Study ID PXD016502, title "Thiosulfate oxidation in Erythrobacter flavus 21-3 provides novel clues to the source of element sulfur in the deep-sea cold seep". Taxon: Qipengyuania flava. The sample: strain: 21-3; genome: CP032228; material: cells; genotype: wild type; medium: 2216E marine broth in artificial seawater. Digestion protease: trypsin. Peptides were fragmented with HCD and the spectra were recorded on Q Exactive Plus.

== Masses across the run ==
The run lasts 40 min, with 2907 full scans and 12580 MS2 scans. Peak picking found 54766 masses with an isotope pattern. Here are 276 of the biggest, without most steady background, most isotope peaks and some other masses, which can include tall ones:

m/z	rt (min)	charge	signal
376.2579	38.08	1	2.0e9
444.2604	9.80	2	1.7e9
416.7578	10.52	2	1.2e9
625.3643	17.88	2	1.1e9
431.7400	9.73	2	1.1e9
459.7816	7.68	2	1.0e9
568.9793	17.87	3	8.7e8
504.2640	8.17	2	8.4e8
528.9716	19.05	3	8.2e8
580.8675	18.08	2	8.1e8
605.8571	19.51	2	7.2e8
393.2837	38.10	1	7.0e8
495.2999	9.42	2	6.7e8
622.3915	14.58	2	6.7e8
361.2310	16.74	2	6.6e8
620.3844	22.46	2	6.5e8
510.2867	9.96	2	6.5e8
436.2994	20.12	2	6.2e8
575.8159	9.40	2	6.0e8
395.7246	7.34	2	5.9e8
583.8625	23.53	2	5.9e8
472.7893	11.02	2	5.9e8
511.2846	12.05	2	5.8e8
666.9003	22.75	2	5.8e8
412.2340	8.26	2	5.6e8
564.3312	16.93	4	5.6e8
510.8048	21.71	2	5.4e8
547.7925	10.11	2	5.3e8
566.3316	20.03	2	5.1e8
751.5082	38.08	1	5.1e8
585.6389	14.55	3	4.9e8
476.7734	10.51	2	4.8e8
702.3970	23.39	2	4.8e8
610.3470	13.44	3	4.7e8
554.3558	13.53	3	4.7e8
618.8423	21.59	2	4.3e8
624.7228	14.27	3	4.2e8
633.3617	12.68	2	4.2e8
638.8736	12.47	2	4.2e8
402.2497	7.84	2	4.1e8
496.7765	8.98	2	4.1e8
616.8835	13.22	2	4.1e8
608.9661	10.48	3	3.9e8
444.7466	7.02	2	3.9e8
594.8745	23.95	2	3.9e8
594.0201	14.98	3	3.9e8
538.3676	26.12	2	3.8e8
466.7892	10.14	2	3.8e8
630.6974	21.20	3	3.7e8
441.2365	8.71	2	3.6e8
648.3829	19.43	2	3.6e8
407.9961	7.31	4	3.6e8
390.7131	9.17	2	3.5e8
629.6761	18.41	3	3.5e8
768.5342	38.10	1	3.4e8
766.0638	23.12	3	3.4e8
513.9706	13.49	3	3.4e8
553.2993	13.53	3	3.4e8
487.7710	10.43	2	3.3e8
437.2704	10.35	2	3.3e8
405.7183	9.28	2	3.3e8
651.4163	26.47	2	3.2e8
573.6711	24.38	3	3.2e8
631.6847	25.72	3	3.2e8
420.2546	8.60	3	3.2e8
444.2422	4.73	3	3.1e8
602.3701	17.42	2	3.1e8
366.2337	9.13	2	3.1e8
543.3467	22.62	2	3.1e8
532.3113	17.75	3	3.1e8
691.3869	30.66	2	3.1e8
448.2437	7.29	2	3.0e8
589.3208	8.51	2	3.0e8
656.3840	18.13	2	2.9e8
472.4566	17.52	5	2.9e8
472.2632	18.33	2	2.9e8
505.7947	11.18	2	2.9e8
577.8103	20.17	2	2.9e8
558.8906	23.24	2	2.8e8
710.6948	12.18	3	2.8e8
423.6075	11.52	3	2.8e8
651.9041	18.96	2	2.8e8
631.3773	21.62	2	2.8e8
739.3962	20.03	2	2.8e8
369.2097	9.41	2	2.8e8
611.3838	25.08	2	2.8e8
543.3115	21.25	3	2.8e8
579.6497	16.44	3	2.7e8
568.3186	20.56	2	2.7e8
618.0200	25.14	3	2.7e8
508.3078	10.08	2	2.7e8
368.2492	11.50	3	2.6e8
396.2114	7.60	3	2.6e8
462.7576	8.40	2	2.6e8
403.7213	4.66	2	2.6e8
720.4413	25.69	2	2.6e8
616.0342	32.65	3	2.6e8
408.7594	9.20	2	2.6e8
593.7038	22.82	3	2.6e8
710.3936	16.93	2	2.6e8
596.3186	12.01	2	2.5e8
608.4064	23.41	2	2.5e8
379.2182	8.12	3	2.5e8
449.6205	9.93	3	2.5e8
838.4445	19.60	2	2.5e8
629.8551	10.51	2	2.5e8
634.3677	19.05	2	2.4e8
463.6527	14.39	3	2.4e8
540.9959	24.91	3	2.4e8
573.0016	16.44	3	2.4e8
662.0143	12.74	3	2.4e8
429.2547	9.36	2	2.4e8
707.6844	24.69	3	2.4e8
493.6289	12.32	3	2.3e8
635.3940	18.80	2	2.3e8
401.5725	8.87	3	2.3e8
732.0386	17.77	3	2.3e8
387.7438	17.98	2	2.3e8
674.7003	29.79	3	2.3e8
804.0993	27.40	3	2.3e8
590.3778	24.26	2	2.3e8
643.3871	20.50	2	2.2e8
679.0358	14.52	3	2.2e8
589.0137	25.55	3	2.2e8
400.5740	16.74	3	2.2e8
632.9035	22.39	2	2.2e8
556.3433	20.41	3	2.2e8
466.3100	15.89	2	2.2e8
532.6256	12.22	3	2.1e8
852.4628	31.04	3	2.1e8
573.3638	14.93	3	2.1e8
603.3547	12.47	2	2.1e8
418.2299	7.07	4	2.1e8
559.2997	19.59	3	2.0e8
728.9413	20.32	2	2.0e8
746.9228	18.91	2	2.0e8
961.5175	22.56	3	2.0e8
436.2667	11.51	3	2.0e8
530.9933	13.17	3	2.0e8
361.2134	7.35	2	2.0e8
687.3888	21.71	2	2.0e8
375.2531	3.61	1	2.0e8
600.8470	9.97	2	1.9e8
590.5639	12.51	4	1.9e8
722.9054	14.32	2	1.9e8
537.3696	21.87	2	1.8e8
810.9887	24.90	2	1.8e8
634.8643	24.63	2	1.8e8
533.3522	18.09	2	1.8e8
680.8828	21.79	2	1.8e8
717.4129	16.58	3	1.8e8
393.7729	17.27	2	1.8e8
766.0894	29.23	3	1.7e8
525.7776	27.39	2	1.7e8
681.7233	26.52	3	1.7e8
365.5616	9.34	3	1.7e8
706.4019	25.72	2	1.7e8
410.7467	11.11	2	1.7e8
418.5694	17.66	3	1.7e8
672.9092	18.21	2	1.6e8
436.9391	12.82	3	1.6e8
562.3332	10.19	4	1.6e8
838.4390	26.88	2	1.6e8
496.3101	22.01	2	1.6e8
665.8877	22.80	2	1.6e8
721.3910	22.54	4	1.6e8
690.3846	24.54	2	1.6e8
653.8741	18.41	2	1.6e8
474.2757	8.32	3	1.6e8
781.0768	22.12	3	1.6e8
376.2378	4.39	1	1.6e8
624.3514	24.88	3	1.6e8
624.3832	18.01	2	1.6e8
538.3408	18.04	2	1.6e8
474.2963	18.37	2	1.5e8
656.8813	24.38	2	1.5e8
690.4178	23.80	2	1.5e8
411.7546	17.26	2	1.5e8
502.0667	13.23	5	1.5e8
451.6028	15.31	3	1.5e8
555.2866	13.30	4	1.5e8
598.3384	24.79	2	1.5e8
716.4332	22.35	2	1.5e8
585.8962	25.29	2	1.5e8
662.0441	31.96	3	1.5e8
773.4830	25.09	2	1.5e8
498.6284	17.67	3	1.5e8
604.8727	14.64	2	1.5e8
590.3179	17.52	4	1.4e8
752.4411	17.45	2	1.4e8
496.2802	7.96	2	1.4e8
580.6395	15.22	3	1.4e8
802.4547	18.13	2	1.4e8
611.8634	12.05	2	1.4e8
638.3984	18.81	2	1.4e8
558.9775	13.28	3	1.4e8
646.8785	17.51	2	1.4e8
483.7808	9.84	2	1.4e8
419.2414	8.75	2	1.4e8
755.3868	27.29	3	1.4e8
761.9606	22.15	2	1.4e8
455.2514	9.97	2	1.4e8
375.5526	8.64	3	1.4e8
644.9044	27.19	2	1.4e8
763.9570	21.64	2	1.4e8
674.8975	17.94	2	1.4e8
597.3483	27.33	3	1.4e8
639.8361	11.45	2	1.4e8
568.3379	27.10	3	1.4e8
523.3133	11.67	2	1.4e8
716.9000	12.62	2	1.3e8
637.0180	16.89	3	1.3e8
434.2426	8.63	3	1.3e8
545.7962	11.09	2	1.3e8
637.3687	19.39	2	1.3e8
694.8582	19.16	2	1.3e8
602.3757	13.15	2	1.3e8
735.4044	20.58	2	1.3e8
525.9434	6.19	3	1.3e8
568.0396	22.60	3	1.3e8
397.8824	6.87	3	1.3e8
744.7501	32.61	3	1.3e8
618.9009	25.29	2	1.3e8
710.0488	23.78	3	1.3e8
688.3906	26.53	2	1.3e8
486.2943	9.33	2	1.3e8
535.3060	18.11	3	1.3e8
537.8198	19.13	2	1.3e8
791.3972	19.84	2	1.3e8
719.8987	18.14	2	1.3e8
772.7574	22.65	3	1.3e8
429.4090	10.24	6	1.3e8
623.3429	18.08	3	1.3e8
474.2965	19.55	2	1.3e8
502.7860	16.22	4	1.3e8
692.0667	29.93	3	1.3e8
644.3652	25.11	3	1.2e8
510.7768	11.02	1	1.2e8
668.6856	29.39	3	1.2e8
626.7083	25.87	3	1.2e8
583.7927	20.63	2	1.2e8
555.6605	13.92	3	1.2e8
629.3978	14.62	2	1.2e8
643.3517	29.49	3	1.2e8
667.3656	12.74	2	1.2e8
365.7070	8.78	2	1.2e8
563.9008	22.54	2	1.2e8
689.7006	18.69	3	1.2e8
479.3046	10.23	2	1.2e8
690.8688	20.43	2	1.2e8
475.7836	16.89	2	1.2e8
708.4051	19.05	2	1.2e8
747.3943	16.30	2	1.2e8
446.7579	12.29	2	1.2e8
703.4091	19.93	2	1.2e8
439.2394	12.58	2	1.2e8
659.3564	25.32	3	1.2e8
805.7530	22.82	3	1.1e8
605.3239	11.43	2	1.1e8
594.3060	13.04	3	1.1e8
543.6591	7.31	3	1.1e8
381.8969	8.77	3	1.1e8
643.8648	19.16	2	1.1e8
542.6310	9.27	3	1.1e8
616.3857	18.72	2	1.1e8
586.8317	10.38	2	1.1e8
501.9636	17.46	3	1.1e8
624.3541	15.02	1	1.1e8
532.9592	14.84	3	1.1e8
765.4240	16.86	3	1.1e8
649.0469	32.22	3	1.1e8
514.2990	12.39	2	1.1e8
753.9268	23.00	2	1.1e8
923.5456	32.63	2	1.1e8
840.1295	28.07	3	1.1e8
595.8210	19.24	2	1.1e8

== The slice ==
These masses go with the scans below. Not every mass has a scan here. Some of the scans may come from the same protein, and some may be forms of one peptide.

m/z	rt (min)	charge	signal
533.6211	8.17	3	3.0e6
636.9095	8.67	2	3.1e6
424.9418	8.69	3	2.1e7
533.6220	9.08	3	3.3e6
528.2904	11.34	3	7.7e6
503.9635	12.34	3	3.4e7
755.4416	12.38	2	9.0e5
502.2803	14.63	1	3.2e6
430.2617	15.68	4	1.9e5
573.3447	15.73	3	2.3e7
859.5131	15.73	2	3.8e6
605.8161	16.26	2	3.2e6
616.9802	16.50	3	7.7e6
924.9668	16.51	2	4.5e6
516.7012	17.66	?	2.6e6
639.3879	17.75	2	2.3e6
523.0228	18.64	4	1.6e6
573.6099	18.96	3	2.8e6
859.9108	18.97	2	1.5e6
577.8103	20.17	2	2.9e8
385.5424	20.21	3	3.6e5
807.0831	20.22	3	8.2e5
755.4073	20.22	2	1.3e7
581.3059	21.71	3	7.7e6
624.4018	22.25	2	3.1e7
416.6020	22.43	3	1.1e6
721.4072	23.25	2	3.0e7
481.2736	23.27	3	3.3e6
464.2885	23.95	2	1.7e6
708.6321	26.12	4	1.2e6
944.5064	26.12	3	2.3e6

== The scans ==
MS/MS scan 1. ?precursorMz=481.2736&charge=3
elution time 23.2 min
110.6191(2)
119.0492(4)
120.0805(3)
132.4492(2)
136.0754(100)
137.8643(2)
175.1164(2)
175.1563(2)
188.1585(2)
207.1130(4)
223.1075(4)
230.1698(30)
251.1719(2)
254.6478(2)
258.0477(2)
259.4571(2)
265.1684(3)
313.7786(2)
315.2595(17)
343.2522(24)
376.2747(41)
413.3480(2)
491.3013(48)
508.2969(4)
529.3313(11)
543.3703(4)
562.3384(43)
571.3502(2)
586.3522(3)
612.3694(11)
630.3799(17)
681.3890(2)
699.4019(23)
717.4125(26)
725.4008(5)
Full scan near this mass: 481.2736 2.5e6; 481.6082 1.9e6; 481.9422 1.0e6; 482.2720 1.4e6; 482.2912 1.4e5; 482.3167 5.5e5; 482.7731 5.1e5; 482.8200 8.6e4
Assignments: 136.0754 is imm Y; 230.1698 is whole tag; 315.2595 is a1; 343.2522 is b1; 376.2747 is y1; 491.3013 is y2; 529.3313 is b2; 562.3384 is y3; 612.3694 is b3-H2O; 630.3799 is b3; 699.4019 is b4-H2O; 717.4125 is b4; 725.4008 is y4
Putative IDs:
* [+229.1629]-IWTSYADK[+229.1629] - 0.99
Protein: Acyl-CoA dehydrogenase (EKJ_00430, A0A3T1CE04, Qipengyuania flava)

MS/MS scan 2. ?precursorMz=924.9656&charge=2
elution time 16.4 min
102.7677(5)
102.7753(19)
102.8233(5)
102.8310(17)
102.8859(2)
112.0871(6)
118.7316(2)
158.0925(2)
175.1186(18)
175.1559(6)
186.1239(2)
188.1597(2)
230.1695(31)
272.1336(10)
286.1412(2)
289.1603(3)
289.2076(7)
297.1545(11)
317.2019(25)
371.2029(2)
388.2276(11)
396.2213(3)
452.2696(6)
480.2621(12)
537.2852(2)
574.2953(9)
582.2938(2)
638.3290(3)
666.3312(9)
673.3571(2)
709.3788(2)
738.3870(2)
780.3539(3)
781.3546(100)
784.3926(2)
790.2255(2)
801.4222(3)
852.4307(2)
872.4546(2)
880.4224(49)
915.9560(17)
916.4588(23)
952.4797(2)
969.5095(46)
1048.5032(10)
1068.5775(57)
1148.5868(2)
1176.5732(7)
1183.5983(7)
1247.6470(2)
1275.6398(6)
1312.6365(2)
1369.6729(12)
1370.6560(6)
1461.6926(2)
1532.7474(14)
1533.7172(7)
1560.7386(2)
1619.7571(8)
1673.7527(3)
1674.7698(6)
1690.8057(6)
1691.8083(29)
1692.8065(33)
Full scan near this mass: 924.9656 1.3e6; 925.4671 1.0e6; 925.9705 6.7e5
Assignments: 112.0871 is imm R-NH3; 158.0925 is y1-NH3; 175.1186 is y1; 230.1695 is whole tag; 272.1336 is y2-NH3; 286.1412 is int. VGE; 289.1603 is y2; 289.2076 is a1; 297.1545 is int. PAQ; 317.2019 is b1; 371.2029 is y3-NH3; 388.2276 is y3; 396.2213 is int. VPAQ; 452.2696 is a2; 480.2621 is b2; 537.2852 is b3; 574.2953 is y5; 638.3290 is a4; 666.3312 is b4; 673.3571 is y6; 781.3546 is b5; 784.3926 is y7-NH3; 801.4222 is y7; 852.4307 is a6; 872.4546 is y8; 880.4224 is b6; 915.9560 is parent-H2O++; 916.4588 is parent-NH3++; 952.4797 is y9-NH3; 969.5095 is y9; 1048.5032 is b8; 1068.5775 is y10; 1176.5732 is b9; 1183.5983 is y11; 1247.6470 is a10; 1275.6398 is b10; 1312.6365 is y12; 1369.6729 is y13; 1461.6926 is b12; 1532.7474 is y14
Putative IDs:
* [+229.1629]-SYGEDVPAQVGEVNR - 0.99
Protein: Acyl-CoA dehydrogenase (EKJ_00430, A0A3T1CE04, Qipengyuania flava)

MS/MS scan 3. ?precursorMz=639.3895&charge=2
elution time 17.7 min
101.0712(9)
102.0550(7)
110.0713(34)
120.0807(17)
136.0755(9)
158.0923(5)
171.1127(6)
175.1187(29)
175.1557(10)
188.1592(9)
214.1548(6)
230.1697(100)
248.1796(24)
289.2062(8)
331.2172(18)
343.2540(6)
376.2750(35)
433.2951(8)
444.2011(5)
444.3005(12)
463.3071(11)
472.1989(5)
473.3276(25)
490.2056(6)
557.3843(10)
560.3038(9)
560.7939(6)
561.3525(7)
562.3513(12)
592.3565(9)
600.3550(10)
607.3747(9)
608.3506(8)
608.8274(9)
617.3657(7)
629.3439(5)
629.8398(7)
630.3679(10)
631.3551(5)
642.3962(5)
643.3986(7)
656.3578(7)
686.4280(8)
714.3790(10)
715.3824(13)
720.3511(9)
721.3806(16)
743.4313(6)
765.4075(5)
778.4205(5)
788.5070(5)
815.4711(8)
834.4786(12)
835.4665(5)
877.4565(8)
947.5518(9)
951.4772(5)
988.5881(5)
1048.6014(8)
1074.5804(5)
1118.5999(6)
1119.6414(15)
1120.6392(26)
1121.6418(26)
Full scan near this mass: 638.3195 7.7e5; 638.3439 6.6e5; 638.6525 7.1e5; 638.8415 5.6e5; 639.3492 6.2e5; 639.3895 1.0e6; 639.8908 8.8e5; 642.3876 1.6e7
Assignments: 102.0550 is imm E; 230.1697 is whole tag; 331.2172 is b1; 376.2750 is y1; 444.3005 is b2; 463.3071 is y2; 557.3843 is b3; 686.4280 is b4; 815.4711 is b5; 834.4786 is y5; 947.5518 is y6
Putative IDs:
* [+229.1629]-TLLEQ[+0.9840]SK[+229.1629] - 0.99
Protein: Biopolymer transporter ExbD (EKJ_02620, A0A3T1CEL5, Qipengyuania flava)

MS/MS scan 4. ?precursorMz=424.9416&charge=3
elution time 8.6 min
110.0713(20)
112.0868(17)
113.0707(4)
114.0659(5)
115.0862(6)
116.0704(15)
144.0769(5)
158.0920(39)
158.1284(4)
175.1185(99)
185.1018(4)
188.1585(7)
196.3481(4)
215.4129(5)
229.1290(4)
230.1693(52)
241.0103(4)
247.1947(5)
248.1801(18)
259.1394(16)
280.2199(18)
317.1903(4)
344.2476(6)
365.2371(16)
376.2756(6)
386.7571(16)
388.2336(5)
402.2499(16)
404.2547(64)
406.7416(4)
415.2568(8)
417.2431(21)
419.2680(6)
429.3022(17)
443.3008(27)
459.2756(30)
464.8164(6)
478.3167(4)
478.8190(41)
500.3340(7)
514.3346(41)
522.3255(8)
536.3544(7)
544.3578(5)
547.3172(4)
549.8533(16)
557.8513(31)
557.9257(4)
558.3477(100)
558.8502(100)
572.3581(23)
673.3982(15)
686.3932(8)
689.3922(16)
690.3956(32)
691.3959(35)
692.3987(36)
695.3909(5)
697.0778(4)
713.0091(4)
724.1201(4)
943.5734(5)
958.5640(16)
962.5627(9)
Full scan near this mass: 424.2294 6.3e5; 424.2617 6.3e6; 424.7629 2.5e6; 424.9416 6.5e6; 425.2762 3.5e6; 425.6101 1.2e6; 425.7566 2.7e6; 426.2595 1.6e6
Assignments: 112.0868 is imm R-NH3; 158.0920 is y1-NH3; 175.1185 is y1; 229.1290 is y2-NH3; 230.1693 is whole tag; 317.1903 is y3; 386.7571 is b3++; 388.2336 is y4; 419.2680 is parent-NH3+++; 443.3008 is b4++; 478.8190 is b5++; 514.3346 is b6++; 549.8533 is b7++; 686.3932 is y7
Putative IDs:
* [+229.1629]-K[+229.1629]QGLAAAR - 0.85
* anything else - 0.15
Protein: DUF2855 family protein (EKJ_19410, A0A3T1CJB0, Qipengyuania flava)

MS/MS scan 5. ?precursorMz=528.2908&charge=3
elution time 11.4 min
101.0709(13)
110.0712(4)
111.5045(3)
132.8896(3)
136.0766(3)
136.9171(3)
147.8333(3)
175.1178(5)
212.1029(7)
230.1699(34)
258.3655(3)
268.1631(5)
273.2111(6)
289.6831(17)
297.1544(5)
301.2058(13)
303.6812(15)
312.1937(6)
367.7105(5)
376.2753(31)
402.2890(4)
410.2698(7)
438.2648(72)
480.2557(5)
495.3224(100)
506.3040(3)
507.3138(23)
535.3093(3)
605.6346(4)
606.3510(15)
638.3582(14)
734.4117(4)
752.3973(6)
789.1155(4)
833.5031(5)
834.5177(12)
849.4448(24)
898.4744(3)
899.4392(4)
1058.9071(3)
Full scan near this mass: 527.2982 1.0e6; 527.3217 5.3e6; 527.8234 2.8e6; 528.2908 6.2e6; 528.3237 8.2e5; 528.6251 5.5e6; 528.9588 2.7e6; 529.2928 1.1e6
Assignments: 101.0709 is imm Q; 110.0712 is imm H; 212.1029 is int. PN; 230.1699 is whole tag; 268.1631 is b3++; 273.2111 is a1; 297.1544 is int. PAQ; 301.2058 is b1; 303.6812 is b4++; 367.7105 is b5++; 376.2753 is y1; 410.2698 is a2; 438.2648 is b2; 507.3138 is y2; 535.3093 is b3; 606.3510 is b4; 638.3582 is y3; 734.4117 is b5; 752.3973 is y4; 849.4448 is y5
Putative IDs:
* [+229.1629]-AHPAQPNMMK[+229.1629] - 0.99
Protein: Acyl-CoA dehydrogenase (EKJ_00430, A0A3T1CE04, Qipengyuania flava)

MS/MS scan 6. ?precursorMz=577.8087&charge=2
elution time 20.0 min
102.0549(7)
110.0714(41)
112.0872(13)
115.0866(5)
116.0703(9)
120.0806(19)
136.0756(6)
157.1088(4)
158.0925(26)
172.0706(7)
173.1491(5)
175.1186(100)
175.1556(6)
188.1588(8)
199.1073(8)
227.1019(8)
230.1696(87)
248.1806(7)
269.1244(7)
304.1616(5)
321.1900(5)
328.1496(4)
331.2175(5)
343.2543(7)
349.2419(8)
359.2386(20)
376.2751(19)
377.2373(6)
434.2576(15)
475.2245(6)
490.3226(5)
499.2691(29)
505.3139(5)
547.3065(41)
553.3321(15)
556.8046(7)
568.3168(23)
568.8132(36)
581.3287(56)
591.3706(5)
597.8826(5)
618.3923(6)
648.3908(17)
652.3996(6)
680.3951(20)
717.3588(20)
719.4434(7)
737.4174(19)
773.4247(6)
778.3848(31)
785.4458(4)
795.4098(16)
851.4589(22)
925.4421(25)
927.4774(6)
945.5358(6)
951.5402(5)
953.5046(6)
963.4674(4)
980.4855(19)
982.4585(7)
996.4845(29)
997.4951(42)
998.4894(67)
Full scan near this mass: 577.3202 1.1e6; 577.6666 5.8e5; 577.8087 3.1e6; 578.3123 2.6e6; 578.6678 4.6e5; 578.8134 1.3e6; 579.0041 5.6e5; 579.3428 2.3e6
Assignments: 102.0549 is imm E; 112.0872 is imm R-NH3; 120.0806 is imm F; 157.1088 is y1-H2O; 158.0925 is y1-NH3; 175.1186 is y1; 230.1696 is whole tag; 304.1616 is y2; 349.2419 is a1; 377.2373 is b1; 434.2576 is b2; 475.2245 is y4; 553.3321 is a3; 581.3287 is b3; 652.3996 is a4; 680.3951 is b4; 737.4174 is b5; 778.3848 is y7; 851.4589 is b6; 963.4674 is b7-NH3
Putative IDs:
* [+229.1629]-FGFVGNER - 0.99
Protein: Biopolymer transporter ExbD (EKJ_02620, A0A3T1CEL5, Qipengyuania flava)

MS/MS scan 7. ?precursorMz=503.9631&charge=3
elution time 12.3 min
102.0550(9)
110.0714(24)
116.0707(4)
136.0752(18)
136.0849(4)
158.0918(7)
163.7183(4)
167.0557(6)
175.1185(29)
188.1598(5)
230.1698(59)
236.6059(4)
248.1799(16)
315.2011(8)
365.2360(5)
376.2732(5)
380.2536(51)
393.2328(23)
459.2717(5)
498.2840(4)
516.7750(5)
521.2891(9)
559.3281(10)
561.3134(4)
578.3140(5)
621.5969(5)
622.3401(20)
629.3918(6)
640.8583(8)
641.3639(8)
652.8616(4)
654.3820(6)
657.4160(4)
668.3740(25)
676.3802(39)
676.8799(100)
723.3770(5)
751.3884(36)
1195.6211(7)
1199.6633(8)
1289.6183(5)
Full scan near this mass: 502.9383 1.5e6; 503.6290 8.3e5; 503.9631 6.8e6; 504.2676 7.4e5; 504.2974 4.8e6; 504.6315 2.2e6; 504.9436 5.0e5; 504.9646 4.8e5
Assignments: 102.0550 is imm E; 136.0752 is imm Y; 158.0918 is y1-NH3; 175.1185 is y1; 230.1698 is whole tag; 315.2011 is y3-NH3++; 365.2360 is a1; 380.2536 is y4++; 393.2328 is b1; 498.2840 is parent-NH3+++; 521.2891 is b3; 559.3281 is y8++; 622.3401 is b4; 629.3918 is y3-NH3; 668.3740 is b8++; 751.3884 is b5
Putative IDs:
* [+229.1629]-YAGTELNK[+229.1629]R - 0.65
* anything else - 0.35
Protein: Acyl-CoA dehydrogenase (EKJ_00430, A0A3T1CE04, Qipengyuania flava), if the peptide is right

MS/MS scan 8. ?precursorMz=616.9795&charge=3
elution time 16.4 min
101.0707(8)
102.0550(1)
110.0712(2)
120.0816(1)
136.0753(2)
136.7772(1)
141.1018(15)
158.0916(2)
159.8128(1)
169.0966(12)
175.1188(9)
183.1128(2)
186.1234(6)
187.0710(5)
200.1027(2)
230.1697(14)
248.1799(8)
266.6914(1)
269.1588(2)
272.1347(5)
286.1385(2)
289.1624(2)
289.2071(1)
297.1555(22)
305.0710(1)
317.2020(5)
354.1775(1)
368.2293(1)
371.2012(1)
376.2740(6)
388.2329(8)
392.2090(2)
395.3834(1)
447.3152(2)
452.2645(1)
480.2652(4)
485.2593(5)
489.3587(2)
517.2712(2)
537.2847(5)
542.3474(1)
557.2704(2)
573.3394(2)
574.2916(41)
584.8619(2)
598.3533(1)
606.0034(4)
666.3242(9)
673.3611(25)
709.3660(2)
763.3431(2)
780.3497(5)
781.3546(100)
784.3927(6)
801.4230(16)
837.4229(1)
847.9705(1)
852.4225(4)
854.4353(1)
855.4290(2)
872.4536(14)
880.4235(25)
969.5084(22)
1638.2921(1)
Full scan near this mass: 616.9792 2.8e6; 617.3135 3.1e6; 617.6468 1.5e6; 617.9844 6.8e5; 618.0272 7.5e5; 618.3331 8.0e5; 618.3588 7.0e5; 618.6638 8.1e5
Same neutral mass as scan 2, in a different charge state and at about the same time. Shared peaks include scan 2's y1, y2, y3, y5, y6, y7, y8 and y9.
Assignments: 101.0707 is imm Q; 102.0550 is imm E; 136.0753 is imm Y; 141.1018 is int. PA-CO; 158.0916 is y1-NH3; 169.0966 is int. PA; 175.1188 is y1; 187.0710 is int. GE; 200.1027 is int. AQ; 230.1697 is whole tag; 272.1347 is y2-NH3; 286.1385 is int. VGE; 289.1624 is y2; 289.2071 is a1; 297.1555 is int. PAQ; 317.2020 is b1; 371.2012 is y3-NH3; 388.2329 is y3; 392.2090 is y7-H2O++; 452.2645 is a2; 480.2652 is b2; 485.2593 is y9++; 517.2712 is y4; 537.2847 is b3; 557.2704 is y5-NH3; 574.2916 is y5; 666.3242 is b4; 673.3611 is y6; 763.3431 is b5-H2O; 781.3546 is b5; 784.3927 is y7-NH3; 801.4230 is y7; 852.4225 is a6; 855.4290 is y8-NH3; 872.4536 is y8; 880.4235 is b6; 969.5084 is y9
Putative IDs:
* [+229.1629]-SYGEDVPAQVGEVNR - 0.99
Protein: Acyl-CoA dehydrogenase (EKJ_00430, A0A3T1CE04, Qipengyuania flava)

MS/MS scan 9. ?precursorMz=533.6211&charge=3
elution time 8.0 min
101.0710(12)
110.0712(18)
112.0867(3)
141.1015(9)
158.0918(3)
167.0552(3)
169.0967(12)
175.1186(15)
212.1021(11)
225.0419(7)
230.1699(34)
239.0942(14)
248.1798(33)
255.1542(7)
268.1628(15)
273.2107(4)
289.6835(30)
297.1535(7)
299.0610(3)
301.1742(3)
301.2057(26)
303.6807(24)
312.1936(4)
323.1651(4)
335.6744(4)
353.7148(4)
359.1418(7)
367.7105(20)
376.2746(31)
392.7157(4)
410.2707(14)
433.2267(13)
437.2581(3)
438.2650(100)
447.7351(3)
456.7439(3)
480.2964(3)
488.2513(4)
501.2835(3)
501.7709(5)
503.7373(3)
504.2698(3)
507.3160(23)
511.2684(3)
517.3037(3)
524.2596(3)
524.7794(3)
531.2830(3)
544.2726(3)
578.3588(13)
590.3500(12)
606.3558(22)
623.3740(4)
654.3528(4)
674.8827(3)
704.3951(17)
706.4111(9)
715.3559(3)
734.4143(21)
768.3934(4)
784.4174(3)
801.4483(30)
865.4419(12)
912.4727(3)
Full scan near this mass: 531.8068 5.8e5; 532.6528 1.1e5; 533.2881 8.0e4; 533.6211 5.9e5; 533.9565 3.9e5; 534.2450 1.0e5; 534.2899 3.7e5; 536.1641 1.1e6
Relative to scan 5, this peptide measures about 15.99 Da heavier. Recurring here: scan 5's b2, b3++, b4, b4++, b5, b5++, y1 and y2. Shifted by that mass: scan 5's y3 to 654.3528, y4 to 768.3934, y5 to 865.4419.
Assignments: 101.0710 is imm Q; 110.0712 is imm H; 141.1015 is int. PA-CO; 169.0967 is int. PA; 212.1021 is int. PN; 230.1699 is whole tag; 268.1628 is b3++; 273.2107 is a1; 297.1535 is int. PAQ; 301.2057 is b1; 303.6807 is b4++; 367.7105 is b5++; 376.2746 is y1; 410.2707 is a2; 433.2267 is y5++; 438.2650 is b2; 507.3160 is y2; 517.3037 is b3-H2O; 524.2596 is y7-NH3++; 578.3588 is a4; 590.3500 is y3-CH4SO; 606.3558 is b4; 654.3528 is y3; 704.3951 is y4-CH4SO; 734.4143 is b5; 768.3934 is y4; 801.4483 is y5-CH4SO; 865.4419 is y5
Putative IDs:
* [+229.1629]-AHPAQPNM[+15.9949]MK[+229.1629] - 0.95
Protein: Acyl-CoA dehydrogenase (EKJ_00430, A0A3T1CE04, Qipengyuania flava)

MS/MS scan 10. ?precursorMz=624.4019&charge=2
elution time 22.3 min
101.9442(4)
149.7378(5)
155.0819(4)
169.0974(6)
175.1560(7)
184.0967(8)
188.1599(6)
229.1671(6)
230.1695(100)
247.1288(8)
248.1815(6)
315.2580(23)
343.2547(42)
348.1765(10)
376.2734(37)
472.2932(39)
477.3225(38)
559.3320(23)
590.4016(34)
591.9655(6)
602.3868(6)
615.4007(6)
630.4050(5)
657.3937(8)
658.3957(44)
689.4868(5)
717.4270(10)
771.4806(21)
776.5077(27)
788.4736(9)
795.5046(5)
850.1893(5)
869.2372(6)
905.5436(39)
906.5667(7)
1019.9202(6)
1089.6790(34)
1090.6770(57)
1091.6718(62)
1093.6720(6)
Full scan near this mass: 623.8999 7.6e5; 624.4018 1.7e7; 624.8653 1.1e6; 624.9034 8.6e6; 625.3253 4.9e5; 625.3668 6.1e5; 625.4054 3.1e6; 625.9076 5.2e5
Assignments: 230.1695 is whole tag; 315.2580 is a1; 343.2547 is b1; 376.2734 is y1; 472.2932 is b2; 477.3225 is y2; 559.3320 is b3; 590.4016 is y3; 615.4007 is parent-H2O++; 630.4050 is a4; 658.3957 is b4; 689.4868 is y4; 771.4806 is b5; 776.5077 is y5; 905.5436 is y6
Putative IDs:
* [+229.1629]-IESVLTK[+229.1629] - 0.99
Protein: peptidoglycan glycosyltransferase (mrcA, A0A3T1CJ37, Qipengyuania flava)

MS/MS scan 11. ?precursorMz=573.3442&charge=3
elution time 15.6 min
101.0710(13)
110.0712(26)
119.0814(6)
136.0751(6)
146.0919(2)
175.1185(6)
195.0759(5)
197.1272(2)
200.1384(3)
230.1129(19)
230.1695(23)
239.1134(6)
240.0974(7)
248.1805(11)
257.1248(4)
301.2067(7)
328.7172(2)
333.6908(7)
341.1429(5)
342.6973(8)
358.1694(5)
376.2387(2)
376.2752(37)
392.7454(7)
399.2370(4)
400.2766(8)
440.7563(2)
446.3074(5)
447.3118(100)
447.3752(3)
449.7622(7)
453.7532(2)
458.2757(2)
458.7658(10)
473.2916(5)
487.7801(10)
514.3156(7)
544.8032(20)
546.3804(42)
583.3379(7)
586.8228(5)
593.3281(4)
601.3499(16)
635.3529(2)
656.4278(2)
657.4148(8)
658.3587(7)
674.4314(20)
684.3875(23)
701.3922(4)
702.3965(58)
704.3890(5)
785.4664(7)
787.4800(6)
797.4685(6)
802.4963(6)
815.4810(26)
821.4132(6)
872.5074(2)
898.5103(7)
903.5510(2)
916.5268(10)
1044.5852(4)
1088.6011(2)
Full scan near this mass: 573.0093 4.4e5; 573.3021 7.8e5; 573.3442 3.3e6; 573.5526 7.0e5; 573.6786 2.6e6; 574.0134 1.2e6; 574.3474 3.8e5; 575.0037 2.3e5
Assignments: 101.0710 is imm Q; 230.1129 is int. TQ; 230.1695 is whole tag; 257.1248 is int. QQ; 301.2067 is b1; 358.1694 is int. TQQ; 376.2752 is y1; 400.2766 is b2; 447.3118 is y2; 514.3156 is b4; 546.3804 is y3; 583.3379 is b5-H2O; 601.3499 is b5; 656.4278 is y4-H2O; 657.4148 is y4-NH3; 684.3875 is b6-H2O; 702.3965 is b6; 785.4664 is y5-NH3; 797.4685 is b7-H2O; 802.4963 is y5; 815.4810 is b7; 898.5103 is b8-H2O; 903.5510 is y6; 916.5268 is b8; 1044.5852 is b9
Putative IDs:
* [+229.1629]-AVGGSTITQQVAK[+229.1629] - 0.99
Protein: peptidoglycan glycosyltransferase (mrcA, A0A3T1CJ37, Qipengyuania flava)

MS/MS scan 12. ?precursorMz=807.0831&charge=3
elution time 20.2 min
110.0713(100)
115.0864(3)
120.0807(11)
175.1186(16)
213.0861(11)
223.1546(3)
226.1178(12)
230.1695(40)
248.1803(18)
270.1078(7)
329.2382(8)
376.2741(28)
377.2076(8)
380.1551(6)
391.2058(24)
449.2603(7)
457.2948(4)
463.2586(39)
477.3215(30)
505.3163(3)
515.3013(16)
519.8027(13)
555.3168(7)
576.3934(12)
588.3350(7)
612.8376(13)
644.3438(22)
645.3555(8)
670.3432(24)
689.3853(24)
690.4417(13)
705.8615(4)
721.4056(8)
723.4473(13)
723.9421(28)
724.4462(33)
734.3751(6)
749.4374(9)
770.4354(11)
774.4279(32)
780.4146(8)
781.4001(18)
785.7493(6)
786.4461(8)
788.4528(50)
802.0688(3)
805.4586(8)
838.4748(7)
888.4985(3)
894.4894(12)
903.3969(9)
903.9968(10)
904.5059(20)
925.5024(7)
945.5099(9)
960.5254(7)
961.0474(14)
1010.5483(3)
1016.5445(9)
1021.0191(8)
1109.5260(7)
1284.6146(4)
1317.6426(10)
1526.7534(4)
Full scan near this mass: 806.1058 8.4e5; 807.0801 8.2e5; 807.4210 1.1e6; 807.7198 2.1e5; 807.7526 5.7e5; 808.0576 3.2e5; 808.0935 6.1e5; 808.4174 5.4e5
Assignments: 110.0713 is imm H; 230.1695 is whole tag; 376.2741 is y1; 457.2948 is b2; 463.2586 is b6++; 477.3215 is y2; 519.8027 is b7++; 555.3168 is b8++; 576.3934 is y3; 588.3350 is b3; 612.8376 is b9++; 670.3432 is b10++; 689.3853 is b4; 690.4417 is y4; 705.8615 is b11++; 734.3751 is b12++; 770.4354 is b5-H2O; 785.7493 is parent-CH4SO+++; 788.4528 is b5; 805.4586 is y5; 888.4985 is y6-CH4SO; 925.5024 is b6; 1317.6426 is y11-CH4SO
Putative IDs:
* [+229.1629]-NLMTVHIADDAGM[+15.9949]DNVTK[+229.1629] - 0.99
Protein: peptidoglycan glycosyltransferase (mrcA, A0A3T1CJ37, Qipengyuania flava)

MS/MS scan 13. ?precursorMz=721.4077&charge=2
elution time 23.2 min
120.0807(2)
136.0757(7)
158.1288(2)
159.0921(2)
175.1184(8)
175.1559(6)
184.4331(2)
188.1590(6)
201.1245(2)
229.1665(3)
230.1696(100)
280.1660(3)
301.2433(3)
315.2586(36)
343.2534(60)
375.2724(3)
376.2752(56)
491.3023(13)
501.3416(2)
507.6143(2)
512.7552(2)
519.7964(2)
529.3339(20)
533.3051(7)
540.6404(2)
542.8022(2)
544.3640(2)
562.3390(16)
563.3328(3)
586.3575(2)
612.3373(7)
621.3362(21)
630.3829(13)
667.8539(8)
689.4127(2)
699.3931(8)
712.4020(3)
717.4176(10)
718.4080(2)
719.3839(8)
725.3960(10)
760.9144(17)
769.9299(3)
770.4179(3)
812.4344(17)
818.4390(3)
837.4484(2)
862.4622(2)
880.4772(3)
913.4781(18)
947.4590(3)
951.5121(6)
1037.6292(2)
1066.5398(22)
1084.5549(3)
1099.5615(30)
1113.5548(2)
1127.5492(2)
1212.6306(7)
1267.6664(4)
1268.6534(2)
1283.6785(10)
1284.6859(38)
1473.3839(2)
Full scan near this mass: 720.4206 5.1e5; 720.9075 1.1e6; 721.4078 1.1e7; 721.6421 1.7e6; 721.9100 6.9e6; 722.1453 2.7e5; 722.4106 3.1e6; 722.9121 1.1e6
Same neutral mass as scan 1, in a different charge state and at about the same time. Shared peaks include that scan's b1, b2, b3, b4, y1, y2, y3 and y4.
Assignments: 136.0757 is imm Y; 159.0921 is imm W; 230.1696 is whole tag; 315.2586 is a1; 343.2534 is b1; 376.2752 is y1; 491.3023 is y2; 501.3416 is a2; 529.3339 is b2; 562.3390 is y3; 630.3829 is b3; 689.4127 is a4; 712.4020 is parent-H2O++; 717.4176 is b4; 725.3960 is y4; 812.4344 is y5; 862.4622 is b5-H2O; 880.4772 is b5; 913.4781 is y6; 951.5121 is b6; 1066.5398 is b7; 1099.5615 is y7
Putative IDs:
* [+229.1629]-IWTSYADK[+229.1629] - 0.99
Protein: Acyl-CoA dehydrogenase (EKJ_00430, A0A3T1CE04, Qipengyuania flava)

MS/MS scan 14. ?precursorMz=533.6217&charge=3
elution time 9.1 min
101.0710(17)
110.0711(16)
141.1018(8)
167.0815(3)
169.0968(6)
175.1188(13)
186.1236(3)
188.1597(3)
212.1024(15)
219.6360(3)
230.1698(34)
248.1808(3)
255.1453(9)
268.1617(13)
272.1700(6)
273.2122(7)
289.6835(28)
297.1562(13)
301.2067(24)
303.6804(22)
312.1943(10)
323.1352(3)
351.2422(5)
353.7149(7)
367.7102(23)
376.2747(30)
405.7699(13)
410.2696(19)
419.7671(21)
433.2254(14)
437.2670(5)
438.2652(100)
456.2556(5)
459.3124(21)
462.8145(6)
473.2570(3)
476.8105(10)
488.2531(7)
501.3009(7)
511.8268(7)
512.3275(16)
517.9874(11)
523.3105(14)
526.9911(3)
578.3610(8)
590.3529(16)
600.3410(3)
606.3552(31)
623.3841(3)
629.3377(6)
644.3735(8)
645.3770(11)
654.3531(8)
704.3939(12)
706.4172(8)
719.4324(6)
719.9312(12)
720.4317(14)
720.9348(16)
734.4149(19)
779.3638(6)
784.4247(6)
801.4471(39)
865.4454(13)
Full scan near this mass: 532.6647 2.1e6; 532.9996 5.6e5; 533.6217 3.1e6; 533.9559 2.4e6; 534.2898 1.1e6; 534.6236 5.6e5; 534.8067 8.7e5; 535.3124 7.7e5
The same precursor as scan 9. A modification may sit on another residue here, which would move the fragments between the two sites. The peaks in common include scan 9's b4, b4++, b5, b5++, y1, y3, y5 and y5++.
Assignments: 101.0710 is imm Q; 110.0711 is imm H; 141.1018 is int. PA-CO; 169.0968 is int. PA; 212.1024 is int. PN; 219.6360 is b2++; 230.1698 is whole tag; 268.1617 is b3++; 273.2122 is a1; 297.1562 is int. PAQ; 301.2067 is b1; 303.6804 is b4++; 367.7102 is b5++; 376.2747 is y1; 410.2696 is a2; 433.2254 is y5++; 438.2652 is b2; 459.3124 is y2-CH4SO; 473.2570 is b7++; 523.3105 is y2; 578.3610 is a4; 590.3529 is y3-CH4SO; 606.3552 is b4; 654.3531 is y3; 704.3939 is y4-CH4SO; 706.4172 is a5; 734.4149 is b5; 801.4471 is y5-CH4SO; 865.4454 is y5
Putative IDs:
* [+229.1629]-AHPAQPNMM[+15.9949]K[+229.1629] - 0.95
Protein: Acyl-CoA dehydrogenase (EKJ_00430, A0A3T1CE04, Qipengyuania flava)

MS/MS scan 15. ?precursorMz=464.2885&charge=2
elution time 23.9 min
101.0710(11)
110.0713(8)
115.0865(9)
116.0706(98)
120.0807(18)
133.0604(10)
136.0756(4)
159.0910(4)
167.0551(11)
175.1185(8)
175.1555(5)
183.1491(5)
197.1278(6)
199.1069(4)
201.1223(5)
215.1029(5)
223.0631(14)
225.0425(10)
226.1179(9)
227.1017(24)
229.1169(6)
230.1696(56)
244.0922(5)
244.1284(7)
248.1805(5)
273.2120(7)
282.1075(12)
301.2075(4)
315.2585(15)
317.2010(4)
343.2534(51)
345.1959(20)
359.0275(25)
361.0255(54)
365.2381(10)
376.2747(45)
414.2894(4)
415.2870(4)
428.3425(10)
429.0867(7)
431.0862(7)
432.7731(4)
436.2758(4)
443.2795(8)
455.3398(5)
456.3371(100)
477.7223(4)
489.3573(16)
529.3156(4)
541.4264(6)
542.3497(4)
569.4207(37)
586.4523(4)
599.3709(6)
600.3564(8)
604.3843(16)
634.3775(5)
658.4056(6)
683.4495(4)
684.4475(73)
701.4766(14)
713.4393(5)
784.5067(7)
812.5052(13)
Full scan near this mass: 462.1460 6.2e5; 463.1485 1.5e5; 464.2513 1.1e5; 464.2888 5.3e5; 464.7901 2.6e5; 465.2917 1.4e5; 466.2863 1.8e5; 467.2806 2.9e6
Assignments: none
Putative IDs: unassigned

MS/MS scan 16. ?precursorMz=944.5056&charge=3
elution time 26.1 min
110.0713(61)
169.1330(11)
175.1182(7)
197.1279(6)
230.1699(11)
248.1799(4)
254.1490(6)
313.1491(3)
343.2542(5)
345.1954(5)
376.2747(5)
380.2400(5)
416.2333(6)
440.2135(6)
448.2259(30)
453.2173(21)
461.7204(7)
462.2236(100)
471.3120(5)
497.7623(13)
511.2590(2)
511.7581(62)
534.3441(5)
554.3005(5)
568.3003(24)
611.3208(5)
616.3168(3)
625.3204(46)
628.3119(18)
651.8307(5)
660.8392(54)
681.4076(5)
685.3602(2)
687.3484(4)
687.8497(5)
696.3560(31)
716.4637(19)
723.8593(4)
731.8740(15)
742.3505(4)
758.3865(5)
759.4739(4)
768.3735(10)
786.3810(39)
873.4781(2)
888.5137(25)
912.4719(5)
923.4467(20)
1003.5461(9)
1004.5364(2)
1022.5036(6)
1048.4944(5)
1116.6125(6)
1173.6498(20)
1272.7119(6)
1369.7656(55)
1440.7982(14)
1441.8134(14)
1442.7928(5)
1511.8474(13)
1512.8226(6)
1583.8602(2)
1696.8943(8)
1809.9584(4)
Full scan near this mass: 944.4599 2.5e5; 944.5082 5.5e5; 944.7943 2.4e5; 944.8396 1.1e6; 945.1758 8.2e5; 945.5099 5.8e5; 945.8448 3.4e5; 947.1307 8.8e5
Assignments: 110.0713 is imm H; 169.1330 is int. PV-CO; 175.1182 is y1; 197.1279 is int. PV; 230.1699 is whole tag; 254.1490 is int. PVG; 345.1954 is b1; 416.2333 is b2; 453.2173 is b7-H2O++; 462.2236 is b7++; 511.7581 is b8++; 568.3003 is b9++; 616.3168 is b10-H2O++; 625.3204 is b10++; 628.3119 is b4; 651.8307 is b11-H2O++; 660.8392 is b11++; 687.3484 is b12-H2O++; 687.8497 is b12-NH3++; 696.3560 is b12++; 716.4637 is y6; 731.8740 is b13++; 758.3865 is a6; 768.3735 is b6-H2O; 786.3810 is b6; 888.5137 is y8; 923.4467 is b7; 1003.5461 is y9; 1022.5036 is b8; 1116.6125 is y10; 1173.6498 is y11; 1272.7119 is y12; 1369.7656 is y13; 1440.7982 is y14; 1441.8134 is y14 13C; 1511.8474 is y15
Putative IDs:
* [+229.1629]-DAPDGTHVINAAAPVGLDGDTLLLTR - 0.99
Protein: histidine kinase (EKJ_11480, A0A3T1CH42, Qipengyuania flava)

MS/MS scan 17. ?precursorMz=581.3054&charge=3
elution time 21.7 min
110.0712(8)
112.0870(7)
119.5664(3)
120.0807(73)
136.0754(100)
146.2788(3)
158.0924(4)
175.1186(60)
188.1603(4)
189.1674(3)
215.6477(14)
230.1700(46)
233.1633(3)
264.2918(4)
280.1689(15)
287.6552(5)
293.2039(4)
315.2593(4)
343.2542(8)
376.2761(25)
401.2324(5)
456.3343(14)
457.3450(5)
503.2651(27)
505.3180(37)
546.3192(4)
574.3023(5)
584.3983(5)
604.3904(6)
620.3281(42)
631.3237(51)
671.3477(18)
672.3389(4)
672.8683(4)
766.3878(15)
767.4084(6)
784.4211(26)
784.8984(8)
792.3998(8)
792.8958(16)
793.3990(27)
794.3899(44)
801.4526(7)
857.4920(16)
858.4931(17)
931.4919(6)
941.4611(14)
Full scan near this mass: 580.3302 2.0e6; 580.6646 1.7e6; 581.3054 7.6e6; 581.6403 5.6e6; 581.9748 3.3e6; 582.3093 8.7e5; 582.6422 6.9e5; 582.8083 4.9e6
Assignments: 112.0870 is imm R-NH3; 120.0807 is imm F; 136.0754 is imm Y; 158.0924 is y1-NH3; 175.1186 is y1; 215.6477 is y3++; 230.1700 is whole tag; 280.1689 is y4++; 401.2324 is y6++; 503.2651 is b3; 574.3023 is b4; 620.3281 is y10++; 631.3237 is b5; 671.3477 is y5-NH3; 766.3878 is a6; 794.3899 is b6; 801.4526 is y6; 931.4919 is y7-NH3; 941.4611 is b7
Putative IDs:
* [+229.1629]-SADAGYFLEEVRR - 0.99
Protein: peptidoglycan glycosyltransferase (mrcA, A0A3T1CJ37, Qipengyuania flava)

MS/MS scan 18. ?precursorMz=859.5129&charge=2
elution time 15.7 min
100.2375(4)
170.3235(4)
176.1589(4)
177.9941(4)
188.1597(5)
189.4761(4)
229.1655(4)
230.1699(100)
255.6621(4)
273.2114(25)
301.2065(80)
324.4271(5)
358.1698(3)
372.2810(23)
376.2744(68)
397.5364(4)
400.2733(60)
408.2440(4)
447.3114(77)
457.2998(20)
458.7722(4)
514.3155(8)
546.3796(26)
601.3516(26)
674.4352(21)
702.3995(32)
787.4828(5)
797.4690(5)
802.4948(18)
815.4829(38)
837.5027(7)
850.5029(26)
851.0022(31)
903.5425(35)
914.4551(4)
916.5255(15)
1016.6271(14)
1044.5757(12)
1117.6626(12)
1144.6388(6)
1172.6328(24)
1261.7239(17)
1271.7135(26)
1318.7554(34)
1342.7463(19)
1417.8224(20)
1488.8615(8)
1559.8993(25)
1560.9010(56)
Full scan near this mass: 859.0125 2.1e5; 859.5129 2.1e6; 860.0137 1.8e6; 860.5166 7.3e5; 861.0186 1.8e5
The same neutral mass as scan 11, in a different charge state and at about the same time. The peaks in common include that scan's b7, b8, b9, y1, y2, y3, y5 and y6.
Assignments: 230.1699 is whole tag; 273.2114 is a1; 301.2065 is b1; 358.1698 is int. TQQ; 372.2810 is a2; 376.2744 is y1; 400.2733 is b2; 447.3114 is y2; 457.2998 is b3; 514.3155 is b4; 546.3796 is y3; 601.3516 is b5; 674.4352 is y4; 702.3995 is b6; 787.4828 is a7; 797.4690 is b7-H2O; 802.4948 is y5; 815.4829 is b7; 850.5029 is parent-H2O++; 851.0022 is parent-NH3++; 903.5425 is y6; 916.5255 is b8; 1016.6271 is y7; 1044.5757 is b9; 1117.6626 is y8; 1172.6328 is b10; 1261.7239 is y10; 1271.7135 is b11; 1318.7554 is y11; 1342.7463 is b12; 1417.8224 is y12
Putative IDs:
* [+229.1629]-AVGGSTITQQVAK[+229.1629] - 0.99
Protein: peptidoglycan glycosyltransferase (mrcA, A0A3T1CJ37, Qipengyuania flava)

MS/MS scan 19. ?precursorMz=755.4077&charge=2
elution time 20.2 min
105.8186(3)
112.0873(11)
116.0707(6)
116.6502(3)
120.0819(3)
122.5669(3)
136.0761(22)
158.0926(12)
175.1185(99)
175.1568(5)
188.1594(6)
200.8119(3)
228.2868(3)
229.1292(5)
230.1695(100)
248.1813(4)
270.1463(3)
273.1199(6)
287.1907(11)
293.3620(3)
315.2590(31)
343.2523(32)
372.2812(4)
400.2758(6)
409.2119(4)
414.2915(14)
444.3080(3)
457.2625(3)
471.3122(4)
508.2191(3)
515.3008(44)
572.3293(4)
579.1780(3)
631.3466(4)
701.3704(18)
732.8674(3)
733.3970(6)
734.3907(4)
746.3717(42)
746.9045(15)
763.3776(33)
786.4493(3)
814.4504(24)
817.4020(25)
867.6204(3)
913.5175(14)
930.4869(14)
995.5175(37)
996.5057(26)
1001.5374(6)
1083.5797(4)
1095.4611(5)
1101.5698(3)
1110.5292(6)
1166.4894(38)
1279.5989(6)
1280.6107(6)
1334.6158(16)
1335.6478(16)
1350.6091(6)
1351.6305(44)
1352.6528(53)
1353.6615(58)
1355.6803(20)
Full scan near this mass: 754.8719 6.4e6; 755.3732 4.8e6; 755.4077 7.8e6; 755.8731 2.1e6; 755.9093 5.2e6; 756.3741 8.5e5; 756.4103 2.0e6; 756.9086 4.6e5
Assignments: 112.0873 is imm R-NH3; 136.0761 is imm Y; 158.0926 is y1-NH3; 175.1185 is y1; 229.1292 is y2-NH3; 230.1695 is whole tag; 287.1907 is b1; 372.2812 is a2; 400.2758 is b2; 409.2119 is y3; 515.3008 is b3; 572.3293 is b4; 701.3704 is b5; 746.9045 is parent-NH3++; 786.4493 is a6; 814.4504 is b6; 913.5175 is b7; 995.5175 is y9; 1083.5797 is b9-H2O; 1110.5292 is y10
Putative IDs:
* [+229.1629]-GIDGEIVSTYAR - 0.99
Protein: peptidoglycan glycosyltransferase (mrcA, A0A3T1CJ37, Qipengyuania flava)
Likely also present: [+229.1629]-IAGC[+57.0215]DALASMDR, charge 2, m/z 754.87; its peaks: 414.2915 is b2; 471.3122 is b3; 508.2191 is y4; 631.3466 is b4; 746.3717 is b5; 763.3776 is y7; 817.4020 is b6; 930.4869 is b7; 1095.4611 is y10; 1166.4894 is y11

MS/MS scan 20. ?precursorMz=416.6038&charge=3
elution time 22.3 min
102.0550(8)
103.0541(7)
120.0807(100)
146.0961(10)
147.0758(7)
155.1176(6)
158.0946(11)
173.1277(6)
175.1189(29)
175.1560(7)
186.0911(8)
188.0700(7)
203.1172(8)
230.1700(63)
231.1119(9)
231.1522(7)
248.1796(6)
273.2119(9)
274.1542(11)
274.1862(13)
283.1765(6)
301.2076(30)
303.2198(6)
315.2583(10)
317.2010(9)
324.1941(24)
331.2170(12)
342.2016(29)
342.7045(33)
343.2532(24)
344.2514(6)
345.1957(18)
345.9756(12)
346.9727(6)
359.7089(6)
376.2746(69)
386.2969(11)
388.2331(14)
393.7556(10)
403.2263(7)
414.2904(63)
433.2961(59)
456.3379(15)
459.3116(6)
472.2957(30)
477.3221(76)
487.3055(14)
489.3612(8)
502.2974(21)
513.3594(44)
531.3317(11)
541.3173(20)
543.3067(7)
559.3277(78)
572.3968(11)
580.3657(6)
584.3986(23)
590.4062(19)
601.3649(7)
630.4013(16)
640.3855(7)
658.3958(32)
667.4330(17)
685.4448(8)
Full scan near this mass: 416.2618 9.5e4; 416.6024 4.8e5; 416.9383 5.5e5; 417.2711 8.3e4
Same neutral mass as scan 10, in a different charge state and at about the same time. Shared peaks include that scan's b1, b2, b3, b4, y1, y2 and y3.
Assignments: 102.0550 is imm E; 230.1700 is whole tag; 315.2583 is a1; 343.2532 is b1; 376.2746 is y1; 459.3116 is y2-H2O; 472.2957 is b2; 477.3221 is y2; 531.3317 is a3; 541.3173 is b3-H2O; 559.3277 is b3; 572.3968 is y3-H2O; 590.4062 is y3; 630.4013 is a4; 640.3855 is b4-H2O; 658.3958 is b4
Putative IDs:
* [+229.1629]-IESVLTK[+229.1629] - 0.99
Protein: peptidoglycan glycosyltransferase (mrcA, A0A3T1CJ37, Qipengyuania flava)

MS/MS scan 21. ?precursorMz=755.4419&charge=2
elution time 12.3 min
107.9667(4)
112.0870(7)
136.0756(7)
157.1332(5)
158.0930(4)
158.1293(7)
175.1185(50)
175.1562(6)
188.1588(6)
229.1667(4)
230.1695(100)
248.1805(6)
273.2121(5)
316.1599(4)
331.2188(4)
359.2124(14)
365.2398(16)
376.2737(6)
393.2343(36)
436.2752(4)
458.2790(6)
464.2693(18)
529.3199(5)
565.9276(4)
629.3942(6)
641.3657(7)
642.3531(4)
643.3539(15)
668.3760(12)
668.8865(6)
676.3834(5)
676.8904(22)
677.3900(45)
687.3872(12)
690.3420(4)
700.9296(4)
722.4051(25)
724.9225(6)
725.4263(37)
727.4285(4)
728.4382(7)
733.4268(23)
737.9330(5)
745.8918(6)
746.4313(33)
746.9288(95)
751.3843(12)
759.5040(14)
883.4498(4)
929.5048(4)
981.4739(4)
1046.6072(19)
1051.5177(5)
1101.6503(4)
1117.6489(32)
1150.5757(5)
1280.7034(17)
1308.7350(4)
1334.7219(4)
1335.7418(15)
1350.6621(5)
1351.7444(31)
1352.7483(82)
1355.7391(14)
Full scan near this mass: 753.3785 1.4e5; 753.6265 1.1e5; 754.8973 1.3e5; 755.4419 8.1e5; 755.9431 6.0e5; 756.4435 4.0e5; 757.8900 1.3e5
Assignments: 112.0870 is imm R-NH3; 136.0756 is imm Y; 158.0930 is y1-NH3; 175.1185 is y1; 230.1695 is whole tag; 365.2398 is a1; 393.2343 is b1; 436.2752 is a2; 464.2693 is b2; 629.3942 is y3-NH3; 668.3760 is b8++; 746.4313 is parent-H2O++; 746.9288 is parent-NH3++; 751.3843 is b5; 759.5040 is y4; 1046.6072 is y7; 1117.6489 is y8; 1335.7418 is b8
Putative IDs:
* [+229.1629]-YAGTELNK[+229.1629]R - 0.35
* anything else - 0.65
Protein: Acyl-CoA dehydrogenase (EKJ_00430, A0A3T1CE04, Qipengyuania flava), if the peptide is right
Likely also present: [+229.1629]-EVAASPATGYASR, charge 2, m/z 754.90; its peaks: 458.2790 is b2; 529.3199 is b3; 687.3872 is b5; 1051.5177 is y11; 1150.5757 is y12

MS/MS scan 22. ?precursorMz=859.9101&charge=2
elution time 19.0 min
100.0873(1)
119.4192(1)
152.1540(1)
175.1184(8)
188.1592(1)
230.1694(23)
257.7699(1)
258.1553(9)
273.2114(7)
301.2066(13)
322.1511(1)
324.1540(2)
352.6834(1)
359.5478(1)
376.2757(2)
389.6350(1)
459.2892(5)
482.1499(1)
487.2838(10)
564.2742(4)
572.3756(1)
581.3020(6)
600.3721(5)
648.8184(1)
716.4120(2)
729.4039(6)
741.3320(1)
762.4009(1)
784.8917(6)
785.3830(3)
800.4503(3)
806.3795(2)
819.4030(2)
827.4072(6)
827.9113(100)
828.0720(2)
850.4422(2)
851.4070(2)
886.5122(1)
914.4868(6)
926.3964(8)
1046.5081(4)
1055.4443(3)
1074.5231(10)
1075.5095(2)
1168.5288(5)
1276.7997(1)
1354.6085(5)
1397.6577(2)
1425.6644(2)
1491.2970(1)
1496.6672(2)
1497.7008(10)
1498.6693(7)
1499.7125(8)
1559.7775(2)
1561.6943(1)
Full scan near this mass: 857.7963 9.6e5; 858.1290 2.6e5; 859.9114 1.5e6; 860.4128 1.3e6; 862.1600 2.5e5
Assignments: 175.1184 is y1; 230.1694 is whole tag; 258.1553 is y2-CH4SO; 273.2114 is a1; 301.2066 is b1; 322.1511 is y2; 324.1540 is int. PPE; 459.2892 is a2; 487.2838 is b2; 572.3756 is a3; 581.3020 is y5-CH4SO; 600.3721 is b3; 729.4039 is b4; 741.3320 is y6-CH4SO; 800.4503 is b5; 827.9113 is parent-CH4SO++; 851.4070 is parent-NH3++; 914.4868 is b6; 1074.5231 is b7; 1168.5288 is y10-CH4SO; 1354.6085 is y11-CH4SO; 1397.6577 is b10
Putative IDs:
* [+229.1629]-AWLEANC[+57.0215]PPEM[+15.9949]R - 0.99
Protein: Acyl-CoA dehydrogenase (EKJ_00430, A0A3T1CE04, Qipengyuania flava)

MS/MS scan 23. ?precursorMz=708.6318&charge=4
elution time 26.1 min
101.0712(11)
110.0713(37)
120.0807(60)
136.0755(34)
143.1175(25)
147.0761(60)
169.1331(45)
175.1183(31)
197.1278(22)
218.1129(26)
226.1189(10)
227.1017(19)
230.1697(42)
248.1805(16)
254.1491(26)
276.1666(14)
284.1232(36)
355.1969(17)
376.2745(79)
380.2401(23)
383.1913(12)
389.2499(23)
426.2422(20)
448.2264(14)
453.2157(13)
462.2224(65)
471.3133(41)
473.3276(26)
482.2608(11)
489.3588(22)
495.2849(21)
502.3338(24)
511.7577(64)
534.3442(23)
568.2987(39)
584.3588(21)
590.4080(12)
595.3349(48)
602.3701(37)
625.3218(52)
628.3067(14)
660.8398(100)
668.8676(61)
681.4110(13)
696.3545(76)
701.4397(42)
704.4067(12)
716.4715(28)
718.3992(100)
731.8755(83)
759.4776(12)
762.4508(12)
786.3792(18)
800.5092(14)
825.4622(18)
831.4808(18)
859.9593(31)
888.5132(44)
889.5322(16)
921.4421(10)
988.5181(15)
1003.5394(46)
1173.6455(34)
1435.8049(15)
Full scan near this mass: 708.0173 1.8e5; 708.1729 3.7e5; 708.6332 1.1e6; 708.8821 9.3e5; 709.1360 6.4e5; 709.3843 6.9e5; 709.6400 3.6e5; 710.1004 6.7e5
Same neutral mass as scan 16, in a different charge state and at about the same time. Shared peaks include scan 16's b11++, b12++, b13++, y1, y6, y8, y9 and y11.
Assignments: 110.0713 is imm H; 169.1331 is int. PV-CO; 175.1183 is y1; 197.1278 is int. PV; 230.1697 is whole tag; 254.1491 is int. PVG; 276.1666 is y2; 284.1232 is int. APD; 389.2499 is y3; 453.2157 is b7-H2O++; 462.2224 is b7++; 482.2608 is int. PVGLD; 502.3338 is y4; 511.7577 is b8++; 568.2987 is b9++; 625.3218 is b10++; 628.3067 is b4; 660.8398 is b11++; 696.3545 is b12++; 716.4715 is y6; 731.8755 is b13++; 786.3792 is b6; 888.5132 is y8; 1003.5394 is y9; 1173.6455 is y11
Putative IDs:
* [+229.1629]-DAPDGTHVINAAAPVGLDGDTLLLTR - 0.99
Protein: histidine kinase (EKJ_11480, A0A3T1CH42, Qipengyuania flava)

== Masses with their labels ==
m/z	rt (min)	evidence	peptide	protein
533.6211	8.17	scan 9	[+229.1629]-AHPAQPNM[+15.9949]MK[+229.1629]	Acyl-CoA dehydrogenase (A0A3T1CE04)
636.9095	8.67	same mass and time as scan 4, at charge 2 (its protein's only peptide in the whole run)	[+229.1629]-K[+229.1629]QGLAAAR	DUF2855 family protein (A0A3T1CJB0) (rests on one peptide)
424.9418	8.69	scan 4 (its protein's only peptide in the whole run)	[+229.1629]-K[+229.1629]QGLAAAR	DUF2855 family protein (A0A3T1CJB0) (rests on one peptide)
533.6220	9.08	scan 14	[+229.1629]-AHPAQPNMM[+15.9949]K[+229.1629]	Acyl-CoA dehydrogenase (A0A3T1CE04)
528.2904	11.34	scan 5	[+229.1629]-AHPAQPNMMK[+229.1629]	Acyl-CoA dehydrogenase (A0A3T1CE04)
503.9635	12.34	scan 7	[+229.1629]-YAGTELNK[+229.1629]R (uncertain)	Acyl-CoA dehydrogenase (A0A3T1CE04), if the peptide is right
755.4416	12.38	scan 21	[+229.1629]-YAGTELNK[+229.1629]R (only a guess)	Acyl-CoA dehydrogenase (A0A3T1CE04), if the peptide is right
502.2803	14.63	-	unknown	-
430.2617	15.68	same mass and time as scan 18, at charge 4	[+229.1629]-AVGGSTITQQVAK[+229.1629]	mrcA
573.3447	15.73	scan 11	[+229.1629]-AVGGSTITQQVAK[+229.1629]	mrcA
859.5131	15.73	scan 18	[+229.1629]-AVGGSTITQQVAK[+229.1629]	mrcA
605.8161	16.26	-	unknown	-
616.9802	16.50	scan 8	[+229.1629]-SYGEDVPAQVGEVNR	Acyl-CoA dehydrogenase (A0A3T1CE04)
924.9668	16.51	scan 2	[+229.1629]-SYGEDVPAQVGEVNR	Acyl-CoA dehydrogenase (A0A3T1CE04)
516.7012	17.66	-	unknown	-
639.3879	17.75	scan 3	[+229.1629]-TLLEQ[+0.9840]SK[+229.1629]	Biopolymer transporter ExbD (A0A3T1CEL5)
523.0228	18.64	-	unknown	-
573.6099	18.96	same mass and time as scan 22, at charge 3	[+229.1629]-AWLEANC[+57.0215]PPEM[+15.9949]R	Acyl-CoA dehydrogenase (A0A3T1CE04)
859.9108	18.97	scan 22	[+229.1629]-AWLEANC[+57.0215]PPEM[+15.9949]R	Acyl-CoA dehydrogenase (A0A3T1CE04)
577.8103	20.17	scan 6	[+229.1629]-FGFVGNER	Biopolymer transporter ExbD (A0A3T1CEL5)
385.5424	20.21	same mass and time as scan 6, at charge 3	[+229.1629]-FGFVGNER	Biopolymer transporter ExbD (A0A3T1CEL5)
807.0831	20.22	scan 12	[+229.1629]-NLMTVHIADDAGM[+15.9949]DNVTK[+229.1629]	mrcA
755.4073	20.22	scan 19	[+229.1629]-GIDGEIVSTYAR	mrcA
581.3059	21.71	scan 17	[+229.1629]-SADAGYFLEEVRR	mrcA
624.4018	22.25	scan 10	[+229.1629]-IESVLTK[+229.1629]	mrcA
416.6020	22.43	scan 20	[+229.1629]-IESVLTK[+229.1629]	mrcA
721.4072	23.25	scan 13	[+229.1629]-IWTSYADK[+229.1629]	Acyl-CoA dehydrogenase (A0A3T1CE04)
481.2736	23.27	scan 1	[+229.1629]-IWTSYADK[+229.1629]	Acyl-CoA dehydrogenase (A0A3T1CE04)
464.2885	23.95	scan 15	unknown	-
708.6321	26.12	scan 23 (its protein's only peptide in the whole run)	[+229.1629]-DAPDGTHVINAAAPVGLDGDTLLLTR	histidine kinase (A0A3T1CH42) (rests on one peptide)
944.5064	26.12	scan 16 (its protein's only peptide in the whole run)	[+229.1629]-DAPDGTHVINAAAPVGLDGDTLLLTR	histidine kinase (A0A3T1CH42) (rests on one peptide)

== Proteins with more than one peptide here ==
- Scans 1, 2, 5, 8, 9, 13, 14 and 22: 4 peptides of Acyl-CoA dehydrogenase (EKJ_00430, A0A3T1CE04, Qipengyuania flava). These scans cover residues 15-26, 165-172, 230-244 and 316-325 of its 394 residues. Scans 7 and 21 may belong here too.
- Scans 3 and 6: 2 peptides of Biopolymer transporter ExbD (EKJ_02620, A0A3T1CEL5, Qipengyuania flava). These scans cover residues 88-94 and 130-137 of its 143 residues.
- Scans 10, 11, 12, 17, 18, 19 and 20: 5 peptides of peptidoglycan glycosyltransferase (mrcA, A0A3T1CJ37, Qipengyuania flava). These scans cover residues 79-90, 145-157, 180-186, 288-300 and 535-552 of its 832 residues.